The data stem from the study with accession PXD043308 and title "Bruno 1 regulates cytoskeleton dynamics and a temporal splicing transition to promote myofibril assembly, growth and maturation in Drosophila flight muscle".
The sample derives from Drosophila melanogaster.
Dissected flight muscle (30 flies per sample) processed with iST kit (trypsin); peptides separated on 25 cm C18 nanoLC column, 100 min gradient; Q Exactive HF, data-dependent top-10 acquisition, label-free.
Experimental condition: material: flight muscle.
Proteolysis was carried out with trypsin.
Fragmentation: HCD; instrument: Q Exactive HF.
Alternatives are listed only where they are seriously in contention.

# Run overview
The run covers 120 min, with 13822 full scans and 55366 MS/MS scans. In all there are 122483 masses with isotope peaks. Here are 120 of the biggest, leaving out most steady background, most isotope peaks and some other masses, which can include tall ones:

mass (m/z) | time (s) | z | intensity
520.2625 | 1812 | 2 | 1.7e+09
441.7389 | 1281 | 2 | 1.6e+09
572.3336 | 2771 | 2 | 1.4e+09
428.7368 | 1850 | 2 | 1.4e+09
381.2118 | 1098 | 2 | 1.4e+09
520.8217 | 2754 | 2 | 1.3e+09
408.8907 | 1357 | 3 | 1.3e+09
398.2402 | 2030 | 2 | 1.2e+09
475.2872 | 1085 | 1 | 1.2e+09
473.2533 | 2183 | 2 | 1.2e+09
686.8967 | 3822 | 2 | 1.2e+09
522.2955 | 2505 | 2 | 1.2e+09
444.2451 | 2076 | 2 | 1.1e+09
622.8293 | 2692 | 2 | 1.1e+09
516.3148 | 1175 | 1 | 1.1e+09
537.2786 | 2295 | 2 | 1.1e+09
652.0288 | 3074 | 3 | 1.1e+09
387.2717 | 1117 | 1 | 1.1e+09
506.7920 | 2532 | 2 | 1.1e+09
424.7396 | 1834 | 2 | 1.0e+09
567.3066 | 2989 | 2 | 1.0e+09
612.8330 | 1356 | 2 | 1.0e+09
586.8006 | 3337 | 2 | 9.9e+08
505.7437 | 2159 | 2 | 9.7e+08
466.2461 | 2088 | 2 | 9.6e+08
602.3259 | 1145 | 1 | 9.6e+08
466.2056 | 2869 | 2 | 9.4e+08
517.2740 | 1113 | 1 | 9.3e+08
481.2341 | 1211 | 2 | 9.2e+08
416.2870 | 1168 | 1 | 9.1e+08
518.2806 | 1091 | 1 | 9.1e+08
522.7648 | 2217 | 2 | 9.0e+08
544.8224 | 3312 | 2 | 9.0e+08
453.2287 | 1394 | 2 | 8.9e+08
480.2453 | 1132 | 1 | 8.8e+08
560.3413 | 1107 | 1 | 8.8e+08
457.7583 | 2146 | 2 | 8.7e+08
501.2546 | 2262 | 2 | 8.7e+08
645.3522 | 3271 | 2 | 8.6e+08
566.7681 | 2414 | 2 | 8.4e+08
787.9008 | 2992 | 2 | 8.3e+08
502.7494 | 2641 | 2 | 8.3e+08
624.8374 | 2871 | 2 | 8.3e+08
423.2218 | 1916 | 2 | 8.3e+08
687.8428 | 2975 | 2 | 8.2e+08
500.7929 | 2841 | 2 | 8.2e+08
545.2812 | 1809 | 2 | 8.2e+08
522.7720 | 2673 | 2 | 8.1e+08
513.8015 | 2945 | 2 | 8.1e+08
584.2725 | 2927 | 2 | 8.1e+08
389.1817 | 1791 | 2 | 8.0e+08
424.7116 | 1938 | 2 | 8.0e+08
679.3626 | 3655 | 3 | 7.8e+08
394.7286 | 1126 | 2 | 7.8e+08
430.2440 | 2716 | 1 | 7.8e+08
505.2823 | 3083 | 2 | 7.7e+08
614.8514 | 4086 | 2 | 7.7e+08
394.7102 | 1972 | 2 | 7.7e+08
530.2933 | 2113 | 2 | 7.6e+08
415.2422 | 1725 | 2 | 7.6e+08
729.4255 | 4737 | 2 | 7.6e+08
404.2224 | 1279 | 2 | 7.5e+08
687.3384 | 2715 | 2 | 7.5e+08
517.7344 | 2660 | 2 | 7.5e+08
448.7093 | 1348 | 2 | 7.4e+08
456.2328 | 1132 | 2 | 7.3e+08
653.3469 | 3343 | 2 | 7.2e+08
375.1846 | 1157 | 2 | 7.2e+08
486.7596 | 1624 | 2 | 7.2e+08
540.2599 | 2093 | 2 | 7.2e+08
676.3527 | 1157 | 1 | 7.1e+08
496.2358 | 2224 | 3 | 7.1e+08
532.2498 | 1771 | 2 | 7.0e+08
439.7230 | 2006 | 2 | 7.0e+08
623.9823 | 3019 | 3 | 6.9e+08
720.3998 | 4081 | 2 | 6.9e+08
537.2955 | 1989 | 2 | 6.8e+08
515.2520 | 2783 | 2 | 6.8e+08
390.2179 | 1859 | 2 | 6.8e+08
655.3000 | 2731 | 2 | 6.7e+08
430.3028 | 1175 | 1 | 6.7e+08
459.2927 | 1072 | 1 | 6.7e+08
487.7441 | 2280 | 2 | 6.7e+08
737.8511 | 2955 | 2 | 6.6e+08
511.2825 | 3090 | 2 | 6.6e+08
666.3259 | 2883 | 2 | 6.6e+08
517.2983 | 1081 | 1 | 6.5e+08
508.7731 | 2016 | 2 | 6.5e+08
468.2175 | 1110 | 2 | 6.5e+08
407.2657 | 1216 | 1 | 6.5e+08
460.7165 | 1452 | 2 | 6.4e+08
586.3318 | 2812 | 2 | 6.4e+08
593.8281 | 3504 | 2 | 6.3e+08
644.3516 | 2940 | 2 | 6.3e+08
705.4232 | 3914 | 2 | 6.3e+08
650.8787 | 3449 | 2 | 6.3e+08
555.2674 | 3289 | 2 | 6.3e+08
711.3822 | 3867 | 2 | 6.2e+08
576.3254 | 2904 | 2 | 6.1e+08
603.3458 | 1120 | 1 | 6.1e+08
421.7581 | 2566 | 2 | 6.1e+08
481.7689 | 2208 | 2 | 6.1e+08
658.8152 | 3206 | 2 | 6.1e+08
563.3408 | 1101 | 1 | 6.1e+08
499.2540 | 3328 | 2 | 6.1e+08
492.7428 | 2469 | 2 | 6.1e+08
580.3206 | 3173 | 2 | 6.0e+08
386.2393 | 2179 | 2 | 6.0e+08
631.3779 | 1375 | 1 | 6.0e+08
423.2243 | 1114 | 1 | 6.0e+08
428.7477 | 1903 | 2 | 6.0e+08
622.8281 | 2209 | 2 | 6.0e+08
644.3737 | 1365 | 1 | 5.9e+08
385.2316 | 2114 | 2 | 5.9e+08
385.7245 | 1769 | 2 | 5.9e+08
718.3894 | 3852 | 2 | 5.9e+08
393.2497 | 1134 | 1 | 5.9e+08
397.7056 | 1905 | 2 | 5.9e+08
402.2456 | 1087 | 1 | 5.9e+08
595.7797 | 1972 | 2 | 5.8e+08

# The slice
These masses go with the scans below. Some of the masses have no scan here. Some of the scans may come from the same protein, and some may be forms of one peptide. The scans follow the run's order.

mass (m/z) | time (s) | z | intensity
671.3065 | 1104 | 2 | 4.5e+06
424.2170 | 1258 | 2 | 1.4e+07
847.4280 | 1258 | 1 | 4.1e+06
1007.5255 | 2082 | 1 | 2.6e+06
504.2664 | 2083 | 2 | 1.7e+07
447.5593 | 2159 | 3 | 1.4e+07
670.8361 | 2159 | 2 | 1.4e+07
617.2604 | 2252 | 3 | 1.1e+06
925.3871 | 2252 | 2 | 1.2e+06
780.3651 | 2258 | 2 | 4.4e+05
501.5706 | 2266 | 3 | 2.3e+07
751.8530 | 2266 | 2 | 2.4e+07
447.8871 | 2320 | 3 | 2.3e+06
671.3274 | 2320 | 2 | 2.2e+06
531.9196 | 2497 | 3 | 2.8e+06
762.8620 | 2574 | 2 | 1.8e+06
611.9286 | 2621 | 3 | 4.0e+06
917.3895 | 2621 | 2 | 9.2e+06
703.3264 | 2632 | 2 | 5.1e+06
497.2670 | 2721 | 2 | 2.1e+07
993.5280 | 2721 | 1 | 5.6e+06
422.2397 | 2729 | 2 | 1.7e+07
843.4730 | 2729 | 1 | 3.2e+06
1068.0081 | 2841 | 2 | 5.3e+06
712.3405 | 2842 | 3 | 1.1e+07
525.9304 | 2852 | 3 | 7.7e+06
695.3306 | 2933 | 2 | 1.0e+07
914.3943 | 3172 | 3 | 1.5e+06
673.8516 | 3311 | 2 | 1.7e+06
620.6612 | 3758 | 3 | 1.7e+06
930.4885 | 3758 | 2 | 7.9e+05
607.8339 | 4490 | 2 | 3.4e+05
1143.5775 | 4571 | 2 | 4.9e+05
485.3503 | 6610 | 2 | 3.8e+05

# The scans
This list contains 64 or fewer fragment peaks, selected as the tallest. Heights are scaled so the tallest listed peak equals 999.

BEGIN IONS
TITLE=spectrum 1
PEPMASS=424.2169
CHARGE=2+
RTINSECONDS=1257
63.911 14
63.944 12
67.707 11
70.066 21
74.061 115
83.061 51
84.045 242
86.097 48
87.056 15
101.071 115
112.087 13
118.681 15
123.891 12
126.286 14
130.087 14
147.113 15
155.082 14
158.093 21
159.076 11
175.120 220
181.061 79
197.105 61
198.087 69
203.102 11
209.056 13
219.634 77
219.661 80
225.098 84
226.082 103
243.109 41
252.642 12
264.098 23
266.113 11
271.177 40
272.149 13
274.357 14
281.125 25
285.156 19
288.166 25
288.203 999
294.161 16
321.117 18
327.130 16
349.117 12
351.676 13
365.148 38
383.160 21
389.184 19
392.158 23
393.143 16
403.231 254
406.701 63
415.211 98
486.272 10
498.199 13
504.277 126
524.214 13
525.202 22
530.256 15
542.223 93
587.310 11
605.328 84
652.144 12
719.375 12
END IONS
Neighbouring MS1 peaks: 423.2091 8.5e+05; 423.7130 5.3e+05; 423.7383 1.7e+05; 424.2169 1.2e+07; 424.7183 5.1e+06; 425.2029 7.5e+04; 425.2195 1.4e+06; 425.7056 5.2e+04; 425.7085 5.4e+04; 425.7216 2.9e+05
Fragment matches: 175.120 y1, 288.203 y2, 403.231 y3, 504.277 y4, 252.642 y4++, 605.328 y5, 719.375 y6, 243.109 b2, 158.093 y1-NH3, 271.177 y2-NH3, 486.272 y4-H2O, 587.310 y5-H2O, 294.161 y5-H2O++, 351.676 y6-NH3++, 225.098 b2-H2O, 226.082 b2-NH3, 327.130 b3-NH3, 542.223 b5-H2O, 101.071 a1, 415.211 parent-H2O++, 203.102 int(TT), 74.061 imm. T, 84.045 imm. Q-NH3, 86.097 imm. L/I, 87.056 imm. N, 112.087 imm. R-NH3
Matches: {"QNTTDLR": "99%"}
Source protein: Uncharacterized protein, isoform L (Dmel\CG1674, H9XVM9)

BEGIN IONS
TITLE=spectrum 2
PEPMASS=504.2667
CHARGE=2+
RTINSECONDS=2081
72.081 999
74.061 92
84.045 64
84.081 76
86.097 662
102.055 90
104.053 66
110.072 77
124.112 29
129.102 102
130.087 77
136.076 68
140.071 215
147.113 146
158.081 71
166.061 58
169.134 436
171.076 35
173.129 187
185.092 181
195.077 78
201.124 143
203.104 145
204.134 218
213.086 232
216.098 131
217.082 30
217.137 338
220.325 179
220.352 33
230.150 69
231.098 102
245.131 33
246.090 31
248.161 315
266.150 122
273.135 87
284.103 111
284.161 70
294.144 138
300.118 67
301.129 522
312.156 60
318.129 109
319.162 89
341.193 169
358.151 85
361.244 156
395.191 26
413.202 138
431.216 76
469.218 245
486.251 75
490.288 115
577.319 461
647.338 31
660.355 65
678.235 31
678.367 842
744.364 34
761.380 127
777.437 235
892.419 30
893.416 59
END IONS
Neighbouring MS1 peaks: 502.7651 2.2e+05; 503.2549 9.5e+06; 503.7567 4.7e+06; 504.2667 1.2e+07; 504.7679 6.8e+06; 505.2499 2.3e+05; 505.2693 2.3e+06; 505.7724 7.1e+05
Fragment matches: 147.113 y1, 248.161 y2, 361.244 y3, 490.288 y4, 577.319 y5, 678.367 y6, 777.437 y7, 231.098 b2, 431.216 b4, 129.102 y1-H2O, 130.087 y1-NH3, 230.150 y2-H2O, 660.355 y6-H2O, 213.086 b2-H2O, 312.156 b3-H2O, 413.202 b4-H2O, 102.055 a1, 203.104 a2, 173.129 int(TV-CO), 201.124 int(TV), 217.082 int(SE), 300.118 int(TSE-H2O), 318.129 int(TSE), 72.081 imm. V, 74.061 imm. T, 84.045 imm. E-H2O, 84.081 imm. K-NH3, 86.097 imm. L/I
Matches: {"ETVTSEITK": "99%"}
Source protein: Calcium-transporting ATPase (PMCA, Q9V4C7)

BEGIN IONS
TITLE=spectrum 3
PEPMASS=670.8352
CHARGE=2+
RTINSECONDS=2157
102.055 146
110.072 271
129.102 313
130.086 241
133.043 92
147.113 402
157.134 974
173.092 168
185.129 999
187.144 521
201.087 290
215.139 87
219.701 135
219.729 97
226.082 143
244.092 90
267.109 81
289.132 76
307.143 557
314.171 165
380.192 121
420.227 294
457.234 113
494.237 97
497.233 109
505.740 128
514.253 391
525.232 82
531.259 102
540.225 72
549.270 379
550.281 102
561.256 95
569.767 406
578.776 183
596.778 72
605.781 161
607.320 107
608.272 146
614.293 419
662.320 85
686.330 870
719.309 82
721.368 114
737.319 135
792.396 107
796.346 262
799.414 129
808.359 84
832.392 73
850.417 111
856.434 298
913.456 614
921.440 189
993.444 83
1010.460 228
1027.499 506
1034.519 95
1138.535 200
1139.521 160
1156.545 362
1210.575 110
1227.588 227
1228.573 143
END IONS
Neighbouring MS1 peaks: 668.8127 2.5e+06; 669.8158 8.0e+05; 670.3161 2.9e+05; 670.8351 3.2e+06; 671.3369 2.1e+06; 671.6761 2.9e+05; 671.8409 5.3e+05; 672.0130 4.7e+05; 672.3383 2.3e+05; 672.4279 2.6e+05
Fragment matches: 147.113 y1, 307.143 y2, 420.227 y3, 549.270 y4, 686.330 y5, 799.414 y6, 856.434 y7, 913.456 y8, 457.234 y8++, 1027.499 y9, 514.253 y9++, 1156.545 y10, 578.776 y10++, 1227.588 y11, 614.293 y11++, 185.129 b2, 314.171 b3, 792.396 b8, 921.440 b9, 1034.519 b10, 129.102 y1-H2O, 130.086 y1-NH3, 289.132 y2-H2O, 531.259 y4-H2O, 505.740 y9-NH3++, 1138.535 y10-H2O, 1139.521 y10-NH3, 569.767 y10-H2O++, 605.781 y11-NH3++, 525.232 b6-NH3, 157.134 a2, 662.320 parent-NH3++, 173.092 int(AE-CO), 201.087 int(AE), 226.082 int(EN-H2O), 244.092 int(EN), 267.109 int(HE), 380.192 int(IHE), 540.225 int(HELC[+57.0215]), 102.055 imm. E, 110.072 imm. H, 133.043 imm. C(cam)
Matches: {"IAENGGIHELC[+57.0215]K": "99%"}
Source protein: Calcium-transporting ATPase (PMCA, Q9V4C7)

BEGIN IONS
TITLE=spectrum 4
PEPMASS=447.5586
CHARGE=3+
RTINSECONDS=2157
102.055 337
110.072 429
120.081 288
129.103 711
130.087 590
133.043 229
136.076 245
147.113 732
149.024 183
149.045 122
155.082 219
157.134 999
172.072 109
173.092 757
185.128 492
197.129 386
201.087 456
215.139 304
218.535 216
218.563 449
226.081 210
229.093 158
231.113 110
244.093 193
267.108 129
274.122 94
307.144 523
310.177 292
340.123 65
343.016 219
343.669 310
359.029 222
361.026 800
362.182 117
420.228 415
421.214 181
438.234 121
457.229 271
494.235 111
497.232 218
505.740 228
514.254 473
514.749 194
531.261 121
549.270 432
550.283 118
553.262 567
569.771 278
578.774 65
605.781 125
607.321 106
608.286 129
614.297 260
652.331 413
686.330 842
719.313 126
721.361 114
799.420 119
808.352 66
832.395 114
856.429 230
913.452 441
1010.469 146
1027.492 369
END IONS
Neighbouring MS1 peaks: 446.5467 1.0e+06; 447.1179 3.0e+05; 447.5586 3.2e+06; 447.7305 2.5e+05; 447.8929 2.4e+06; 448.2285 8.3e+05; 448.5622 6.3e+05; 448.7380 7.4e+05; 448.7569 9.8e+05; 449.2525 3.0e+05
Same neutral mass as scan 3, at another charge and at about the same time. The peaks in common include scan 3's y6, y7, y8, y8++, y9, y9++, y10++ and y11++.
Fragment matches: 147.113 y1, 307.144 y2, 420.228 y3, 549.270 y4, 686.330 y5, 343.669 y5++, 799.420 y6, 856.429 y7, 913.452 y8, 457.229 y8++, 1027.492 y9, 514.254 y9++, 578.774 y10++, 614.297 y11++, 185.128 b2, 129.103 y1-H2O, 130.087 y1-NH3, 531.261 y4-H2O, 1010.469 y9-NH3, 505.740 y9-NH3++, 569.771 y10-H2O++, 605.781 y11-NH3++, 157.134 a2, 172.072 int(NG), 173.092 int(AE-CO), 201.087 int(AE), 226.081 int(EN-H2O), 229.093 int(NGG), 244.093 int(EN), 267.108 int(HE), 274.122 int(LC[+57.0215]), 102.055 imm. E, 110.072 imm. H, 133.043 imm. C(cam)
Matches: {"IAENGGIHELC[+57.0215]K": "99%"}
Source protein: Calcium-transporting ATPase (PMCA, Q9V4C7)

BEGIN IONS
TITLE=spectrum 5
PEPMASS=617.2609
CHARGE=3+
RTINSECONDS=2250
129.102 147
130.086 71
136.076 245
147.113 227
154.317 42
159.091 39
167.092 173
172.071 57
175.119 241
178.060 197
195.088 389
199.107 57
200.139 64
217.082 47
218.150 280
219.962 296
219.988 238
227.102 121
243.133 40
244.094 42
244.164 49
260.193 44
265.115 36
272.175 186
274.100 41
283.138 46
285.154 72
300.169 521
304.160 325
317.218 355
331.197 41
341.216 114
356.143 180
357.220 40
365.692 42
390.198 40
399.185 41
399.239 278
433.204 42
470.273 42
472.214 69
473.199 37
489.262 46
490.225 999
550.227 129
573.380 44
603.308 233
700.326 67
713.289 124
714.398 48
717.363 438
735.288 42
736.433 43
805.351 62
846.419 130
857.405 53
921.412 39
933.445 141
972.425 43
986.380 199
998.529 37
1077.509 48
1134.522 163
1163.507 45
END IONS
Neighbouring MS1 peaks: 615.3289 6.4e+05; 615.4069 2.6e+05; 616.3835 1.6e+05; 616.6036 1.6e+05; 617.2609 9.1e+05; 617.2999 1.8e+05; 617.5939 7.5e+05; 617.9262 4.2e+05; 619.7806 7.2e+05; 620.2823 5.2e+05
Fragment matches: 175.119 y1, 304.160 y2, 433.204 y3, 490.225 y4, 603.308 y5, 717.363 y6, 921.412 y8, 195.088 b2, 550.227 b5, 713.289 b6, 986.380 b9, 472.214 y4-H2O, 473.199 y4-NH3, 700.326 y6-NH3, 857.405 y8-CH4SO, 167.092 a2, 199.107 int(PE-CO), 217.082 int(TD), 227.102 int(PE), 285.154 int(NLG), 356.143 int(PEE), 735.288 int(PEEYTD), 136.076 imm. Y
Matches: {"GHPEEYTDGM[+15.9949]NLGEER": "99%"}
Source protein: Calcium-transporting ATPase (PMCA, Q9V4C7)

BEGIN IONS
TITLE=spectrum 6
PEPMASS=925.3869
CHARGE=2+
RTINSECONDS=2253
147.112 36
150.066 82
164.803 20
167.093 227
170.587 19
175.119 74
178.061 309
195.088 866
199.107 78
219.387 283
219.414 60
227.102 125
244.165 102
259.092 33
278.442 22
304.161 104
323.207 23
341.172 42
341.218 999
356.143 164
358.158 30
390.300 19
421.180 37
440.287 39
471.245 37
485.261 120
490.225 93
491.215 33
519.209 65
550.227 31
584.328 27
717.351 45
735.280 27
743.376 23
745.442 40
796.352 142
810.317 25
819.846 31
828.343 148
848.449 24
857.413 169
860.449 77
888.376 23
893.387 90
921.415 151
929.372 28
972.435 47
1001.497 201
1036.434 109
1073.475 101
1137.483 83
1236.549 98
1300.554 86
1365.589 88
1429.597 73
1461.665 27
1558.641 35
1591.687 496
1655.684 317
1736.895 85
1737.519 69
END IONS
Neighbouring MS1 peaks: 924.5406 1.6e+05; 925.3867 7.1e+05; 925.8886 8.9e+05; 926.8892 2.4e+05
The same neutral mass as scan 5, at another charge and at about the same time. Shared peaks include that scan's b2, b5, y1, y2, y4, y6 and y8.
Fragment matches: 175.119 y1, 304.161 y2, 490.225 y4, 717.351 y6, 921.415 y8, 1036.434 y9, 1137.483 y10, 1300.554 y11, 1429.597 y12, 1558.641 y13, 1655.684 y14, 828.343 y14++, 195.088 b2, 421.180 b4, 550.227 b5, 929.372 b8, 857.413 y8-CH4SO, 972.435 y9-CH4SO, 1236.549 y11-CH4SO, 1365.589 y12-CH4SO, 1591.687 y14-CH4SO, 796.352 y14-CH4SO++, 819.846 y14-NH3++, 888.376 y15-NH3++, 167.093 a2, 893.387 parent-CH4SO++, 356.143 int(PEE), 519.209 int(PEEY), 735.280 int(PEEYTD)
Matches: {"GHPEEYTDGM[+15.9949]NLGEER": "99%"}
Source protein: Calcium-transporting ATPase (PMCA, Q9V4C7)

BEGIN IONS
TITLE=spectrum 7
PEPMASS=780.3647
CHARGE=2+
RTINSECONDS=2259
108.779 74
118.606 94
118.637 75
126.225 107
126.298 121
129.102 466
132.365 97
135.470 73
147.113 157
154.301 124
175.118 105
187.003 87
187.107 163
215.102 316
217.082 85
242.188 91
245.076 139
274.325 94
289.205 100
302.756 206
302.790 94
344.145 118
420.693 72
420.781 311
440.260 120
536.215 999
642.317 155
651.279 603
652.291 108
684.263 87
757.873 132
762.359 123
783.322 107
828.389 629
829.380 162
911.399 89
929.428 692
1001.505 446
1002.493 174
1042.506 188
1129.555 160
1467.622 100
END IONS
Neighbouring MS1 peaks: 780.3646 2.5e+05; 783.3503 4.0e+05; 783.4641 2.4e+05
Fragment matches: 147.113 y1, 440.260 y3, 642.317 y5, 828.389 y7, 929.428 y8, 1042.506 y9, 1129.555 y10, 215.102 b2, 344.145 b3, 129.102 y1-H2O, 187.107 a2
Matches: {"VDESSLTGESDH[+57.0215]VK": "75%"}
Source protein: Calcium-transporting ATPase (PMCA, Q9V4C7), if the peptide is right

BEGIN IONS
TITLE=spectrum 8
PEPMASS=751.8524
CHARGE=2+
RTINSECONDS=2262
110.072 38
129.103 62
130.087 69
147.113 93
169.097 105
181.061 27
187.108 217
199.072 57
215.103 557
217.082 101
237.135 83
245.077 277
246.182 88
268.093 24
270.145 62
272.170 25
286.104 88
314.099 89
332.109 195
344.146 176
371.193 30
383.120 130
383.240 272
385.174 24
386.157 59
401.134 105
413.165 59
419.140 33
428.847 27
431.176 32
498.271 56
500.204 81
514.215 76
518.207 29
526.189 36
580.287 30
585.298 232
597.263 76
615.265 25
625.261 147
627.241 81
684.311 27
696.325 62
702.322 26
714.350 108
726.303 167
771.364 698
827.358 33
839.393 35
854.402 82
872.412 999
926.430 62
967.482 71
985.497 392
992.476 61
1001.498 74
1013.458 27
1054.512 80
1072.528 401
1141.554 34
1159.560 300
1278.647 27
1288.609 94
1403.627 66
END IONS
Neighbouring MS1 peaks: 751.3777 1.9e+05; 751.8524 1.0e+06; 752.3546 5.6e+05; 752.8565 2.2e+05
Fragment matches: 147.113 y1, 246.182 y2, 383.240 y3, 498.271 y4, 585.298 y5, 714.350 y6, 771.364 y7, 872.412 y8, 985.497 y9, 1072.528 y10, 1159.560 y11, 580.287 y11++, 1288.609 y12, 1403.627 y13, 702.322 y13++, 215.103 b2, 344.146 b3, 431.176 b4, 518.207 b5, 129.103 y1-H2O, 130.087 y1-NH3, 696.325 y6-H2O, 854.402 y8-H2O, 967.482 y9-H2O, 1054.512 y10-H2O, 1141.554 y11-H2O, 413.165 b4-H2O, 500.204 b5-H2O, 187.108 a2, 199.072 int(ES-H2O), 217.082 int(ES), 237.135 int(HV), 245.077 int(DE), 314.099 int(DES-H2O), 332.109 int(DES), 419.140 int(DESS), 110.072 imm. H
Matches: {"VDESSLTGESDHVK": "99%"}
Source protein: Calcium-transporting ATPase (PMCA, Q9V4C7)

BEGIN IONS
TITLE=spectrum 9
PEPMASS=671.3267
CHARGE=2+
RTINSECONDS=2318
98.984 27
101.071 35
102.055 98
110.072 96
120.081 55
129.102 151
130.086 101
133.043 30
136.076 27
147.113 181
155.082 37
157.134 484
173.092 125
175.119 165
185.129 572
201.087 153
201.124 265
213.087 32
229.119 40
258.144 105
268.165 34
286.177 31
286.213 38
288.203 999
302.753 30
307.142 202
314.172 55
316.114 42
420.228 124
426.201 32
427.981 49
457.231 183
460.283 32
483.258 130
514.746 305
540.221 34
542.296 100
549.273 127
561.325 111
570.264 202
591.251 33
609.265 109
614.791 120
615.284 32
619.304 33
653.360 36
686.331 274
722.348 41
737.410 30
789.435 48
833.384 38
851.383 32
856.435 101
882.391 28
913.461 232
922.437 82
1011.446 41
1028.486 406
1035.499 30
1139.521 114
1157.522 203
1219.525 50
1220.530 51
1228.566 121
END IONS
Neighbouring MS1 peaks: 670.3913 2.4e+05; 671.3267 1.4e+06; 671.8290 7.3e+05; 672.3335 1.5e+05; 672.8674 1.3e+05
Compared with scan 3, the neutral mass is about 0.98 Da heavier. The peaks in common include scan 3's y1, y2, y3, y4, y5, y7, y8 and y8++. Shifted by that mass, divided by the ion's charge: that scan's b9 to 922.437, y9 to 1028.486, y9++ to 514.746, y10 to 1157.522, y11 to 1228.566.
Fragment matches: 147.113 y1, 307.142 y2, 420.228 y3, 549.273 y4, 686.331 y5, 856.435 y7, 913.461 y8, 457.231 y8++, 1028.486 y9, 514.746 y9++, 1157.522 y10, 1228.566 y11, 614.791 y11++, 185.129 b2, 314.172 b3, 922.437 b9, 129.102 y1-H2O, 130.086 y1-NH3, 1139.521 y10-H2O, 570.264 y10-H2O++, 157.134 a2, 286.177 a3, 173.092 int(AE-CO), 201.087 int(AE), 316.114 int(AEN[+0.9840]), 540.221 int(HELC[+57.0215]), 102.055 imm. E, 110.072 imm. H, 133.043 imm. C(cam)
Matches: {"IAEN[+0.9840]GGIHELC[+57.0215]K": "99%"}
Source protein: Calcium-transporting ATPase (PMCA, Q9V4C7)

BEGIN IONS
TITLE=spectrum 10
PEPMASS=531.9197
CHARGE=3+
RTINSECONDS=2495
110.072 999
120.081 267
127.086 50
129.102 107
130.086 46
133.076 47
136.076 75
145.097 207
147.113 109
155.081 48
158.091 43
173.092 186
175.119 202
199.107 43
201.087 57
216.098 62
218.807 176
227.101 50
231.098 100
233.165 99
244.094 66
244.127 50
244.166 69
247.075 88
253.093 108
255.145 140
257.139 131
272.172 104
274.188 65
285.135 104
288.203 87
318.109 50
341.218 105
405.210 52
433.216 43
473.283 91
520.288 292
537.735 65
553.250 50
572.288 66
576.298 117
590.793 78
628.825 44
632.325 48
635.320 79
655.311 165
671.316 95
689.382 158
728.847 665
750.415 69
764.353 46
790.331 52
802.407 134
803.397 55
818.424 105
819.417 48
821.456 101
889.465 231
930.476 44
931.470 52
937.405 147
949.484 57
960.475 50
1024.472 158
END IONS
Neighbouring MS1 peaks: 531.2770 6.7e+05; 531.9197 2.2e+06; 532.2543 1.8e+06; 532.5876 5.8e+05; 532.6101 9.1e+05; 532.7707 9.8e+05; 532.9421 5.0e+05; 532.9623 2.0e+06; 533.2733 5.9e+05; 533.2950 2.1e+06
Fragment matches: 175.119 y1, 272.172 y2, 520.288 y4, 635.320 y5, 764.353 y6, 1024.472 y8, 590.793 y9++, 655.311 y10++, 728.847 y11++, 285.135 b2, 537.735 b8++, 158.091 y1-NH3, 255.145 y2-NH3, 553.250 b4-NH3, 257.139 a2, 110.072 imm. H, 120.081 imm. F, 136.076 imm. Y
Matches: {"HFERPYEDTFPR": "99%"}
Source protein: Uncharacterized protein, isoform L (Dmel\CG1674, H9XVM9)

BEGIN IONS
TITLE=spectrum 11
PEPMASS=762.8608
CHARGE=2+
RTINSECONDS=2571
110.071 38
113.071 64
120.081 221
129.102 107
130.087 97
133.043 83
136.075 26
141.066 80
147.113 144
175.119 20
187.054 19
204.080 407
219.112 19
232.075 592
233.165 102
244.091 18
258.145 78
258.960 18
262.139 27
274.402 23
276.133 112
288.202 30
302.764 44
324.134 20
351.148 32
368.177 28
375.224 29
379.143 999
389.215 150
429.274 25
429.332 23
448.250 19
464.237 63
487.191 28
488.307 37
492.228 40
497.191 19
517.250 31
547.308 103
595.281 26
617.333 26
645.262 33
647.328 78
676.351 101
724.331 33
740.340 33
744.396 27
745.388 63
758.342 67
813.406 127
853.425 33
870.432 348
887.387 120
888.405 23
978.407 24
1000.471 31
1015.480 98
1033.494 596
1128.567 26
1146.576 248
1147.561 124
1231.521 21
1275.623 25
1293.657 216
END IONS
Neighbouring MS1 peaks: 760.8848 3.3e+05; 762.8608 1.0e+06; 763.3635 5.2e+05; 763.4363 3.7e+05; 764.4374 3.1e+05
Fragment matches: 147.113 y1, 547.308 y5, 676.351 y6, 813.406 y7, 870.432 y8, 1033.494 y9, 517.250 y9++, 1146.576 y10, 1293.657 y11, 647.328 y11++, 232.075 b2, 379.143 b3, 492.228 b4, 978.407 b8, 129.102 y1-H2O, 130.087 y1-NH3, 258.145 y2-H2O, 1015.480 y9-H2O, 1128.567 y10-H2O, 133.043 a1, 204.080 a2, 351.148 a3, 219.112 int(AF), 487.191 int(YGHE), 110.071 imm. H, 120.081 imm. F, 136.075 imm. Y
Matches: {"C[+57.0215]AFIYGHEGTLEK": "99%"}
Source protein: Calcium-transporting ATPase (PMCA, Q9V4C7)

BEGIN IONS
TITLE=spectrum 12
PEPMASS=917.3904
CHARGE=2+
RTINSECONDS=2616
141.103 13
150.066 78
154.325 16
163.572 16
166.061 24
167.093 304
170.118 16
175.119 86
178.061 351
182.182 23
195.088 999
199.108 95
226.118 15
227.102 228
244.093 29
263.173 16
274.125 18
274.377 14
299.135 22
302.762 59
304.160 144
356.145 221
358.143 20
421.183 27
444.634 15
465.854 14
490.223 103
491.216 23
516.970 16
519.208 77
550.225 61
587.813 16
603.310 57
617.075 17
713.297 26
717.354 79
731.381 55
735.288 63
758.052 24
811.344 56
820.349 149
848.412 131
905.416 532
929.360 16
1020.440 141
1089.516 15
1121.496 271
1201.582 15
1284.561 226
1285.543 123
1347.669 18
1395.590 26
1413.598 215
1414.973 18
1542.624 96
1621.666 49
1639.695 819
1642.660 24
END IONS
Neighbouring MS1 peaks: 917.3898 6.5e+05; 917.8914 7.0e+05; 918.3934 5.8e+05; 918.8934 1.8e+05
Compared with scan 6, this peptide measures about 15.99 Da lighter. Recurring here: that scan's b2, b4, b5, b8, y1, y2, y4 and y6. Shifted by that mass: scan 6's y8 to 905.416, y9 to 1020.440, y10 to 1121.496, y11 to 1284.561, y12 to 1413.598.
Fragment matches: 175.119 y1, 304.160 y2, 490.223 y4, 603.310 y5, 717.354 y6, 905.416 y8, 1020.440 y9, 1121.496 y10, 1284.561 y11, 1413.598 y12, 1542.624 y13, 1639.695 y14, 820.349 y14++, 195.088 b2, 421.183 b4, 550.225 b5, 713.297 b6, 929.360 b8, 1395.590 y12-H2O, 1621.666 y14-H2O, 811.344 y14-H2O++, 167.093 a2, 199.108 int(PE-CO), 227.102 int(PE), 356.145 int(PEE), 519.208 int(PEEY), 735.288 int(PEEYTD)
Matches: {"GHPEEYTDGMNLGEER": "99%"}
Source protein: Calcium-transporting ATPase (PMCA, Q9V4C7)

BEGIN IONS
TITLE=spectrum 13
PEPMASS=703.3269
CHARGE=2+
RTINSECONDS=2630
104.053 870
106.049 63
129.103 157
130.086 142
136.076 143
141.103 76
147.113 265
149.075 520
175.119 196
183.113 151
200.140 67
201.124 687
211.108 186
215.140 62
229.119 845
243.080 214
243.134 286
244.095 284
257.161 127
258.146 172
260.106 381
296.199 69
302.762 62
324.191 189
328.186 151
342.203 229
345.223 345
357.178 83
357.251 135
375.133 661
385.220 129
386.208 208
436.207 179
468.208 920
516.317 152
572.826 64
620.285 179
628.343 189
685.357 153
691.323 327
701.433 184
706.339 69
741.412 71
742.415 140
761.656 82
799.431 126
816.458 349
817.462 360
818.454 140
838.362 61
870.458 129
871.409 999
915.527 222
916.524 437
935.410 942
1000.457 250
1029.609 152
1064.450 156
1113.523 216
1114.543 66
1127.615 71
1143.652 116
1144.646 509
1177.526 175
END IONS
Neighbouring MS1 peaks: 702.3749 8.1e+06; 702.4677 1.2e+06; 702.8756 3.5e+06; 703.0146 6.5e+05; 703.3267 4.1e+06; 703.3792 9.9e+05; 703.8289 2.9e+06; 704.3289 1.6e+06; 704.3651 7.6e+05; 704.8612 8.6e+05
Fragment matches: 175.119 y1, 345.223 y3, 620.285 y5, 691.323 y6, 838.362 y7, 935.410 y8, 468.208 y8++, 1064.450 y9, 1177.526 y10, 229.119 b2, 342.203 b3, 871.409 y8-CH4SO, 436.207 y8-CH4SO++, 1000.457 y9-CH4SO, 211.108 b2-H2O, 324.191 b3-H2O, 201.124 a2, 104.053 imm. M
Matches: {"EVIEPM[+15.9949]AC[+57.0215]DGLR": "99%"}
Source protein: Calcium-transporting ATPase (PMCA, Q9V4C7)

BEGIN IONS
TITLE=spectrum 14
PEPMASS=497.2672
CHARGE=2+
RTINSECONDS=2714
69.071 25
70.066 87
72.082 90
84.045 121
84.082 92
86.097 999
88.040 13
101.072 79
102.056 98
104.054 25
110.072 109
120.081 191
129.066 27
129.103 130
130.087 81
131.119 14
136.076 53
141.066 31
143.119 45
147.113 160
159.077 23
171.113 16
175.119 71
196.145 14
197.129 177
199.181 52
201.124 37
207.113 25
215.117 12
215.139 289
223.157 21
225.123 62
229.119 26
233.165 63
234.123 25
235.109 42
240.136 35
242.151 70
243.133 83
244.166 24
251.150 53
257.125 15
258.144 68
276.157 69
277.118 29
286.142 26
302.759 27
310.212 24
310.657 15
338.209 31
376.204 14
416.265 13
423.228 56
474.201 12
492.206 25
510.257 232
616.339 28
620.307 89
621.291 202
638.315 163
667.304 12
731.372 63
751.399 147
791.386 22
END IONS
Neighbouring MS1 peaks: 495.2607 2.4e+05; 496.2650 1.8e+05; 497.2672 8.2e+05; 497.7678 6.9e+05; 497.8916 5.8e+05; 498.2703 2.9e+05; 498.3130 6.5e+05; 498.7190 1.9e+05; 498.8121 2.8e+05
Fragment matches: 147.113 y1, 276.157 y2, 423.228 y3, 510.257 y4, 638.315 y5, 751.399 y6, 376.204 y6++, 243.133 b2, 129.103 y1-H2O, 130.087 y1-NH3, 258.144 y2-H2O, 620.307 y5-H2O, 621.291 y5-NH3, 310.657 y5-H2O++, 225.123 b2-H2O, 338.209 b3-H2O, 102.056 a1, 215.139 a2, 207.113 int(SF-CO), 235.109 int(SF), 242.151 int(IQ), 277.118 int(FE), 492.206 int(QSFE), 84.045 imm. E-H2O, 84.082 imm. K-NH3, 86.097 imm. L/I, 101.072 imm. Q, 120.081 imm. F
Matches: {"ELIQSFEK": "99%"}
Source protein: Uncharacterized protein, isoform L (Dmel\CG1674, H9XVM9)

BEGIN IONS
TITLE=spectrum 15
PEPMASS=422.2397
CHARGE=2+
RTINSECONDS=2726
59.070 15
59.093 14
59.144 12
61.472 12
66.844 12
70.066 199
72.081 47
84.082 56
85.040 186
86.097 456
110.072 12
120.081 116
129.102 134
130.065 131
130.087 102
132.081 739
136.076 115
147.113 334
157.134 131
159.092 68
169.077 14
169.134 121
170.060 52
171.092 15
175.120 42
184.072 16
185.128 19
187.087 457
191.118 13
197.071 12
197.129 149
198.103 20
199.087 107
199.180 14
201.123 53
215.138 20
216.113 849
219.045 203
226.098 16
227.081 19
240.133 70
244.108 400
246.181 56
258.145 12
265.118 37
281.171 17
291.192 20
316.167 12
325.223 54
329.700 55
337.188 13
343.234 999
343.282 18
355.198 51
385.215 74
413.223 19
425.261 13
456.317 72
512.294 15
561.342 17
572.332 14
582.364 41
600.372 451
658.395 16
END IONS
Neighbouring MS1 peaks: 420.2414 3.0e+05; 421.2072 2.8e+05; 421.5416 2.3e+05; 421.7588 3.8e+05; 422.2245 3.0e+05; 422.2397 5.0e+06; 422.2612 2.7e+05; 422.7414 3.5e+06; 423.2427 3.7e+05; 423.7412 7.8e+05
Fragment matches: 147.113 y1, 246.181 y2, 343.234 y3, 456.317 y4, 600.372 y6, 244.108 b2, 129.102 y1-H2O, 130.087 y1-NH3, 325.223 y3-H2O, 582.364 y6-H2O, 385.215 y7-NH3++, 226.098 b2-H2O, 216.113 a2, 169.134 int(PV-CO), 197.129 int(PV), 201.123 int(SI), 240.133 int(GSI-H2O), 258.145 int(GSI), 355.198 int(GSIP), 70.066 imm. P, 72.081 imm. V, 84.082 imm. K-NH3, 86.097 imm. L/I, 159.092 imm. W
Matches: {"GWGSIPVK": "99%"}
Source protein: Uncharacterized protein, isoform L (Dmel\CG1674, H9XVM9)

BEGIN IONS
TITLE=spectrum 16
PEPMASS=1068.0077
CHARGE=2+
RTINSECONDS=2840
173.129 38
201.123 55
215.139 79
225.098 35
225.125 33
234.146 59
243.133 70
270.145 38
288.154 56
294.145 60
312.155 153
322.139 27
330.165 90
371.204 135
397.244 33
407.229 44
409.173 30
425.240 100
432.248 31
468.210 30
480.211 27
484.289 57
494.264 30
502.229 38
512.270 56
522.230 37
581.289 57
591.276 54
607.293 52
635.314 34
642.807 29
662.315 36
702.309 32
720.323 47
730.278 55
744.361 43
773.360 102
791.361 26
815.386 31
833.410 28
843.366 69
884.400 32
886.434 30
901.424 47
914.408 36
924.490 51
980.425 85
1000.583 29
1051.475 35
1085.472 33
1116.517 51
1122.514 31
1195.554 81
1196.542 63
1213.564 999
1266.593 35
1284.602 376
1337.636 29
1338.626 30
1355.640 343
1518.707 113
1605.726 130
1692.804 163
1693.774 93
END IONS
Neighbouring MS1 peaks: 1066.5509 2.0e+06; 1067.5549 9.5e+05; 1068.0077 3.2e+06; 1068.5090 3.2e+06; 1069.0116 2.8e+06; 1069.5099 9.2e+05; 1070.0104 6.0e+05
Fragment matches: 234.146 y2, 371.204 y3, 484.289 y4, 773.360 y6, 901.424 y7, 1116.517 y9, 1213.564 y10, 607.293 y10++, 1284.602 y11, 642.807 y11++, 1355.640 y12, 1518.707 y13, 1605.726 y14, 243.133 b2, 330.165 b3, 884.400 y7-NH3, 1195.554 y10-H2O, 1196.542 y10-NH3, 1266.593 y11-H2O, 1337.636 y12-H2O, 1338.626 y12-NH3, 225.125 b2-H2O, 312.155 b3-H2O, 425.240 b4-H2O, 512.270 b5-H2O, 833.410 b8-H2O, 215.139 a2, 173.129 int(IS-CO), 201.123 int(IS), 225.098 int(HS), 270.145 int(SLS-H2O), 288.154 int(SLS), 322.139 int(SYA), 409.173 int(SSYA)
Matches: {"EISLSSYAAPSQQC[+57.0215]EIHSK": "99%"}
Source protein: Uncharacterized protein, isoform L (Dmel\CG1674, H9XVM9)

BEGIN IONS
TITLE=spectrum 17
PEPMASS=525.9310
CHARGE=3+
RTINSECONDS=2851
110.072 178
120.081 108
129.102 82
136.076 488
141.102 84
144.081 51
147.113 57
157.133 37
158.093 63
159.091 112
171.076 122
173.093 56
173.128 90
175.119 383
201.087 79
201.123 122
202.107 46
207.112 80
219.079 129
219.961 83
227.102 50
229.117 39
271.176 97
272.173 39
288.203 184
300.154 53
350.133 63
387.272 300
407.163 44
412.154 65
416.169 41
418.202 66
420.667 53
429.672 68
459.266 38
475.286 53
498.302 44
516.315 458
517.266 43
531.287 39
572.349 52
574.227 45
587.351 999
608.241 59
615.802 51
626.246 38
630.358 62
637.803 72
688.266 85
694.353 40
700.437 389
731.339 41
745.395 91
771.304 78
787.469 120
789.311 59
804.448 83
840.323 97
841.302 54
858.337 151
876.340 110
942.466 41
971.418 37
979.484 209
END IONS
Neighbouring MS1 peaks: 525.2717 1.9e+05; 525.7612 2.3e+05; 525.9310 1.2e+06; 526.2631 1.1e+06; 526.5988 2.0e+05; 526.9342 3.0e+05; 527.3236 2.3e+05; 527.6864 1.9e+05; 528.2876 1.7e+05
Fragment matches: 175.119 y1, 288.203 y2, 387.272 y3, 516.315 y4, 587.351 y5, 700.437 y6, 787.469 y7, 574.227 b5, 688.266 b6, 789.311 b7, 876.340 b8, 158.093 y1-NH3, 271.176 y2-NH3, 498.302 y4-H2O, 771.304 b7-H2O, 858.337 b8-H2O, 429.672 b8-H2O++, 971.418 b9-H2O, 173.093 int(AE-CO), 173.128 int(SL-CO), 201.087 int(AE), 201.123 int(SL), 229.117 int(EV), 300.154 int(AEV), 110.072 imm. H, 136.076 imm. Y
Matches: {"YGDHTNTSLAEVLR": "99%"}
Source protein: Calcium-transporting ATPase (PMCA, Q9V4C7)

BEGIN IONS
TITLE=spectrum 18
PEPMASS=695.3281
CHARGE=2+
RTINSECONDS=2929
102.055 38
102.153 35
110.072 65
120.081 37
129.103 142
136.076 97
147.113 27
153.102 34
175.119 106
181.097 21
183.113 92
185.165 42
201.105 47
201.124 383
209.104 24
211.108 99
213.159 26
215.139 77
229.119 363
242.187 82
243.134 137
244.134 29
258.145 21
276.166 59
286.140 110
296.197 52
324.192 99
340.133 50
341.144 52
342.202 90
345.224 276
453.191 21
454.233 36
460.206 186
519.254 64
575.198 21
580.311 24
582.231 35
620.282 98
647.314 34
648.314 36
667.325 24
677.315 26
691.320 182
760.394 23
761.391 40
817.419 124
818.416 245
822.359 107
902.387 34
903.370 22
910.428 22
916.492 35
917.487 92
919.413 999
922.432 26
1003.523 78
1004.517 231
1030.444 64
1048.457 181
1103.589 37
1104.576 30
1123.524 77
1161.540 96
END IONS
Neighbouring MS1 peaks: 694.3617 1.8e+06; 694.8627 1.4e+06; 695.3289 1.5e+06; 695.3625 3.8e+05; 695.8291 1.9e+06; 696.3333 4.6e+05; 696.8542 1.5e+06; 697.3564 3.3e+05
Relative to scan 13, the neutral mass is about 16.00 Da lighter. Recurring here: scan 13's b2, b3, y1, y3, y5 and y6. Shifted by that mass, divided by the ion's charge: scan 13's y7 to 822.359, y8 to 919.413, y8++ to 460.206, y9 to 1048.457, y10 to 1161.540.
Fragment matches: 175.119 y1, 345.224 y3, 620.282 y5, 691.320 y6, 822.359 y7, 919.413 y8, 460.206 y8++, 1048.457 y9, 1161.540 y10, 229.119 b2, 342.202 b3, 902.387 y8-NH3, 1030.444 y9-H2O, 211.108 b2-H2O, 324.192 b3-H2O, 102.055 a1, 201.124 a2, 185.165 int(VI-CO), 213.159 int(VI), 215.139 int(IE-CO), 243.134 int(IE), 575.198 int(PMAC[+57.0215]D)
Matches: {"EVIEPMAC[+57.0215]DGLR": "99%"}
Source protein: Calcium-transporting ATPase (PMCA, Q9V4C7)
Likely co-fragmented peptide: GDIVSVGLQGGETR (2+, m/z 694.36): 276.166 y2, 286.140 b3, 519.254 y5, 647.314 y6, 760.394 y7, 817.419 y8, 1003.523 y10

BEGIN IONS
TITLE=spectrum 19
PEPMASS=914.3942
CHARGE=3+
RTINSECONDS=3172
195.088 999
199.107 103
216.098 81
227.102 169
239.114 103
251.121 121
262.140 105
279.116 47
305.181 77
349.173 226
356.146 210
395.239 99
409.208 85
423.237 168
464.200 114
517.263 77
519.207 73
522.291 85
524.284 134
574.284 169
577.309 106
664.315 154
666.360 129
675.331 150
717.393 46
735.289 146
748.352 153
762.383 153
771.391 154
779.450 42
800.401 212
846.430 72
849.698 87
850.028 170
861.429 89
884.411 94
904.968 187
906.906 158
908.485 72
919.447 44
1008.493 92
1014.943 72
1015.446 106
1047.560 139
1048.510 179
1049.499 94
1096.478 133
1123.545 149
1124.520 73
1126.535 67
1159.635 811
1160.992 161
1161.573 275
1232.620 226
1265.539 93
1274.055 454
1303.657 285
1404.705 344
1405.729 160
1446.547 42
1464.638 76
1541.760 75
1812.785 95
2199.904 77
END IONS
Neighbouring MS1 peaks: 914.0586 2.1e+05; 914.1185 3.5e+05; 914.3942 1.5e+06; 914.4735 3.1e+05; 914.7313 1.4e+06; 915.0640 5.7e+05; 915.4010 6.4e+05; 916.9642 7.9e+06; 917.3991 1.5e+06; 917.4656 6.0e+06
Fragment matches: 262.140 y2, 349.173 y3, 464.200 y4, 664.315 y6, 906.906 y16++, 1014.943 y18++, 1096.478 y19++, 1160.992 y20++, 1274.055 y22++, 849.698 y22+++, 195.088 b2, 1265.539 y22-NH3++, 356.146 int(PEE), 519.207 int(PEEY), 735.289 int(PEEYTD), 850.028 y22+++ isotope, 1015.446 y18++ isotope
Matches: {"GHPEEYTDGMNLGEERFDSIDSDK": "90%"}
Source protein: Calcium-transporting ATPase (PMCA, Q9V4C7)
Likely co-fragmented peptide: TAIHTAAIEMLTGPDSAK (2+, m/z 913.97): 305.181 y3, 423.237 b4, 517.263 y5, 524.284 b5, 574.284 y6, 666.360 b7, 675.331 y7, 908.485 b9, 1232.620 y12, 1303.657 y13, 1404.705 y14, 1541.760 y15

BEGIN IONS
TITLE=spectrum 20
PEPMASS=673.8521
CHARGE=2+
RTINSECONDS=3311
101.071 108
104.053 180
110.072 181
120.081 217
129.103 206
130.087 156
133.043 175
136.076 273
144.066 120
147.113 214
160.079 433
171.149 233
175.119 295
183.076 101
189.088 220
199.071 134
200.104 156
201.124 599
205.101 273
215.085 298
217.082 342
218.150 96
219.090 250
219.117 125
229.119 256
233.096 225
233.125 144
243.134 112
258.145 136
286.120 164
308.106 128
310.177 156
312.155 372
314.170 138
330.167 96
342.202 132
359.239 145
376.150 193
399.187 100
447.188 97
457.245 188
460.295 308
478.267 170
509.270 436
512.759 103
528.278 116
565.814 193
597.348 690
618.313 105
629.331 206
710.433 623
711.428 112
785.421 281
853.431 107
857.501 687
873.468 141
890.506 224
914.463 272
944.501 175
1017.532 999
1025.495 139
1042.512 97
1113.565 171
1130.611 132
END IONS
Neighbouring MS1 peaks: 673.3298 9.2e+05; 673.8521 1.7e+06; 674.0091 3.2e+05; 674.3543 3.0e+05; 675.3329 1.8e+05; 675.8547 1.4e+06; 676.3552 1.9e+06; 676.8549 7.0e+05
Fragment matches: 175.119 y1, 359.239 y3, 460.295 y4, 597.348 y5, 710.433 y6, 857.501 y7, 1017.532 y8, 509.270 y8++, 1130.611 y9, 565.814 y9++, 217.082 b2, 330.167 b3, 199.071 b2-H2O, 312.155 b3-H2O, 189.088 a2, 308.106 int(C[+57.0215]F), 110.072 imm. H, 120.081 imm. F, 133.043 imm. C(cam)
Matches: {"DTIC[+57.0215]FLHTALR": "90%"}
Source protein: Adenylosuccinate synthetase (Adss, Q9Y0Y2)

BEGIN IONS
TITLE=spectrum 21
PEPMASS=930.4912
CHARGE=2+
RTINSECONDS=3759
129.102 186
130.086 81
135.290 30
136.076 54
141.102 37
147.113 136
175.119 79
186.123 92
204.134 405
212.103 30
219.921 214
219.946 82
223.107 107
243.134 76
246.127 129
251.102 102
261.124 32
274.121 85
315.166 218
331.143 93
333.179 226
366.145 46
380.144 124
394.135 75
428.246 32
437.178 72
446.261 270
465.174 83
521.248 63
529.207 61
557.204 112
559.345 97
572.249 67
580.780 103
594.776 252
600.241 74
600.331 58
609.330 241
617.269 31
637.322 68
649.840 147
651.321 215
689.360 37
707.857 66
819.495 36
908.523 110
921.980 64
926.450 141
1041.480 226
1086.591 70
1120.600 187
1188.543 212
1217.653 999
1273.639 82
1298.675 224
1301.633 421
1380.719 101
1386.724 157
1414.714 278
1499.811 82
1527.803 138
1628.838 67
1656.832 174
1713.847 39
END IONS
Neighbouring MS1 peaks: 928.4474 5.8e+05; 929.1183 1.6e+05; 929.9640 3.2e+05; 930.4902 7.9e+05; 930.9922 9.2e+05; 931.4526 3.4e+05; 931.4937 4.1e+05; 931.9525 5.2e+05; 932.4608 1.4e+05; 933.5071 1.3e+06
Fragment matches: 147.113 y1, 204.134 y2, 333.179 y3, 446.261 y4, 559.345 y5, 819.495 y7, 331.143 b3, 600.331 b5, 926.450 b8, 1041.480 b9, 521.248 b9++, 1188.543 b10, 594.776 b10++, 1301.633 b11, 651.321 b11++, 1414.714 b12, 707.857 b12++, 1527.803 b13, 1656.832 b14, 1713.847 b15, 129.102 y1-H2O, 130.086 y1-NH3, 186.123 y2-H2O, 315.166 y3-H2O, 428.246 y4-H2O, 1273.639 a11, 1386.724 a12, 1499.811 a13, 1628.838 a14, 921.980 parent-NH3++, 212.103 int(PN), 243.134 int(LE)
Matches: {"C[+57.0215]GILRPNDDFLILEGK": "99%"}
Source protein: Calcium-transporting ATPase (PMCA, Q9V4C7)

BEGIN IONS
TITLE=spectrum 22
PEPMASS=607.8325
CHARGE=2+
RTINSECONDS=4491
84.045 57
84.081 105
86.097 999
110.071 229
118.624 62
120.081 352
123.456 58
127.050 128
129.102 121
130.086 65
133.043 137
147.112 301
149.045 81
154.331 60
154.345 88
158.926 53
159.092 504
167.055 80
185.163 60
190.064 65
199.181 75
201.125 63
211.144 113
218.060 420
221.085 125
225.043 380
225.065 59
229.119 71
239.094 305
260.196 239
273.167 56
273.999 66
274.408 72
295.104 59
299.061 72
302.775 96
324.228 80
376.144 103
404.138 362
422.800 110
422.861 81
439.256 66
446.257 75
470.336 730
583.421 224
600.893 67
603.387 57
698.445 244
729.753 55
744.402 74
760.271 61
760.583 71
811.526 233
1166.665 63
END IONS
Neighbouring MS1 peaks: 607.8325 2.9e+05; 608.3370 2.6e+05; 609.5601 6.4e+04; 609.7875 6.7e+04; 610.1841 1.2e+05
Fragment matches: 147.112 y1, 260.196 y2, 470.336 y4, 583.421 y5, 698.445 y6, 811.526 y7, 218.060 b2, 404.138 b3, 129.102 y1-H2O, 130.086 y1-NH3, 133.043 a1, 190.064 a2, 376.144 a3, 211.144 int(IP), 229.119 int(LD), 324.228 int(IPL), 439.256 int(LDIP), 84.081 imm. K-NH3, 86.097 imm. L/I, 159.092 imm. W
Matches: {"C[+57.0215]GWLDIPLLK": "99%"}
Source protein: Adenylosuccinate synthetase (Adss, Q9Y0Y2)

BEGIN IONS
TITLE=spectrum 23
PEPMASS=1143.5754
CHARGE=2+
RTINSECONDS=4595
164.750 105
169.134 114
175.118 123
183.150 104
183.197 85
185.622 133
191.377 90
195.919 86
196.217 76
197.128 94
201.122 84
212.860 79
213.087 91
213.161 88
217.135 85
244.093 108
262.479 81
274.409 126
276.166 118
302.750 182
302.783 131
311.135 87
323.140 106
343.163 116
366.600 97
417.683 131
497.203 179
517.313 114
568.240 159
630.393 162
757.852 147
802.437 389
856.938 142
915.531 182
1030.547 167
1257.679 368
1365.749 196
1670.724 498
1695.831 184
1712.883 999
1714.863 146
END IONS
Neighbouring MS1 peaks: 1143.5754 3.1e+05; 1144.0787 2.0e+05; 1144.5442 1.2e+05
Fragment matches: 175.118 y1, 276.166 y2, 517.313 y4, 630.393 y5, 802.437 y7, 915.531 y8, 1030.547 y9, 1257.679 y11, 1712.883 y15, 856.938 y15++, 1695.831 y15-NH3, 311.135 b4-H2O, 343.163 int(LND)
Matches: {"VGDGPFPTEQLNDIGDLLQTR via the M+1 peak": "90%"}
Source protein: Adenylosuccinate synthetase (Adss, Q9Y0Y2)

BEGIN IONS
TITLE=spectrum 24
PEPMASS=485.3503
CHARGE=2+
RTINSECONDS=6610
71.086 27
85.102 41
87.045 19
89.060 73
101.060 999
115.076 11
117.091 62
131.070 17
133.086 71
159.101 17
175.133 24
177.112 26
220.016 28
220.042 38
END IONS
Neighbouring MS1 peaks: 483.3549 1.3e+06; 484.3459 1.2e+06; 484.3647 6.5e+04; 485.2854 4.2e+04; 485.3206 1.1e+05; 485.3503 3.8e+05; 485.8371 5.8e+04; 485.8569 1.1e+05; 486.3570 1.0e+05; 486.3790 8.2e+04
Fragment matches: no assignments
Matches: no peptide assigned

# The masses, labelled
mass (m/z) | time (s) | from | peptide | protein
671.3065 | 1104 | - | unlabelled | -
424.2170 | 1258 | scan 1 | QNTTDLR | Uncharacterized protein, isoform L (H9XVM9)
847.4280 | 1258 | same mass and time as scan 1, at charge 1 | QNTTDLR | Uncharacterized protein, isoform L (H9XVM9)
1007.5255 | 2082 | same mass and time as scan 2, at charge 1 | ETVTSEITK | PMCA
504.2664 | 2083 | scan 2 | ETVTSEITK | PMCA
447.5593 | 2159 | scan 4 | IAENGGIHELC[+57.0215]K | PMCA
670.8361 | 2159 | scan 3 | IAENGGIHELC[+57.0215]K | PMCA
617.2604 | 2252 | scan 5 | GHPEEYTDGM[+15.9949]NLGEER | PMCA
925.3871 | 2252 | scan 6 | GHPEEYTDGM[+15.9949]NLGEER | PMCA
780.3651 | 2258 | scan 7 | VDESSLTGESDH[+57.0215]VK (uncertain) | PMCA, if the peptide is right
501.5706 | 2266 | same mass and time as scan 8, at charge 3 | VDESSLTGESDHVK | PMCA
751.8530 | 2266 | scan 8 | VDESSLTGESDHVK | PMCA
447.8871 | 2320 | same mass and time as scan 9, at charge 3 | IAEN[+0.9840]GGIHELC[+57.0215]K | PMCA
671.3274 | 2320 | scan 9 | IAEN[+0.9840]GGIHELC[+57.0215]K | PMCA
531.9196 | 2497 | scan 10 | HFERPYEDTFPR | Uncharacterized protein, isoform L (H9XVM9)
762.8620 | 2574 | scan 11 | C[+57.0215]AFIYGHEGTLEK | PMCA
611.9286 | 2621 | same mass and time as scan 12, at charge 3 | GHPEEYTDGMNLGEER | PMCA
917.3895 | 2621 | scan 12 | GHPEEYTDGMNLGEER | PMCA
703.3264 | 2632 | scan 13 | EVIEPM[+15.9949]AC[+57.0215]DGLR | PMCA
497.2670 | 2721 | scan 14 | ELIQSFEK | Uncharacterized protein, isoform L (H9XVM9)
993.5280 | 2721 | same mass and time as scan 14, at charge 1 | ELIQSFEK | Uncharacterized protein, isoform L (H9XVM9)
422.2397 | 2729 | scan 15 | GWGSIPVK | Uncharacterized protein, isoform L (H9XVM9)
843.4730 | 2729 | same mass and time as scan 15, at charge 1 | GWGSIPVK | Uncharacterized protein, isoform L (H9XVM9)
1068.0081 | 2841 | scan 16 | EISLSSYAAPSQQC[+57.0215]EIHSK | Uncharacterized protein, isoform L (H9XVM9)
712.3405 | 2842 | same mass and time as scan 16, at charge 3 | EISLSSYAAPSQQC[+57.0215]EIHSK | Uncharacterized protein, isoform L (H9XVM9)
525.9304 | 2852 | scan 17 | YGDHTNTSLAEVLR | PMCA
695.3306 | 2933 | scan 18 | EVIEPMAC[+57.0215]DGLR | PMCA
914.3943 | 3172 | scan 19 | GHPEEYTDGMNLGEERFDSIDSDK | PMCA
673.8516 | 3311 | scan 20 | DTIC[+57.0215]FLHTALR | Adss
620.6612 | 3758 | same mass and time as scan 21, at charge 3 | C[+57.0215]GILRPNDDFLILEGK | PMCA
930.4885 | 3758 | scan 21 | C[+57.0215]GILRPNDDFLILEGK | PMCA
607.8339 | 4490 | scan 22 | C[+57.0215]GWLDIPLLK | Adss
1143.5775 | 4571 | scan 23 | VGDGPFPTEQLNDIGDLLQTR via the M+1 peak | Adss
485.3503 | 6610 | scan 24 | unlabelled | -

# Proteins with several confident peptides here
- Scans 1, 10, 14, 15 and 16: 5 peptides of Uncharacterized protein, isoform L (Dmel\CG1674, H9XVM9). These scans cover residues 690-704, 718-748 and 879-886 of its 905 residues.
- Scans 2, 3, 4, 5, 6, 8, 9, 11, 12, 13, 17, 18, 19 and 21: 9 peptides of Calcium-transporting ATPase (PMCA, Q9V4C7). These scans cover residues 33-44, 214-227, 314-322, 595-607, 619-630, 715-730, 1068-1091 and 1148-1161 of its 1206 residues. Scan 7 may belong here too.
- Scans 20, 22 and 23: 3 peptides of Adenylosuccinate synthetase (Adss, Q9Y0Y2). These scans cover residues 224-234, 294-314 and 328-337 of its 447 residues.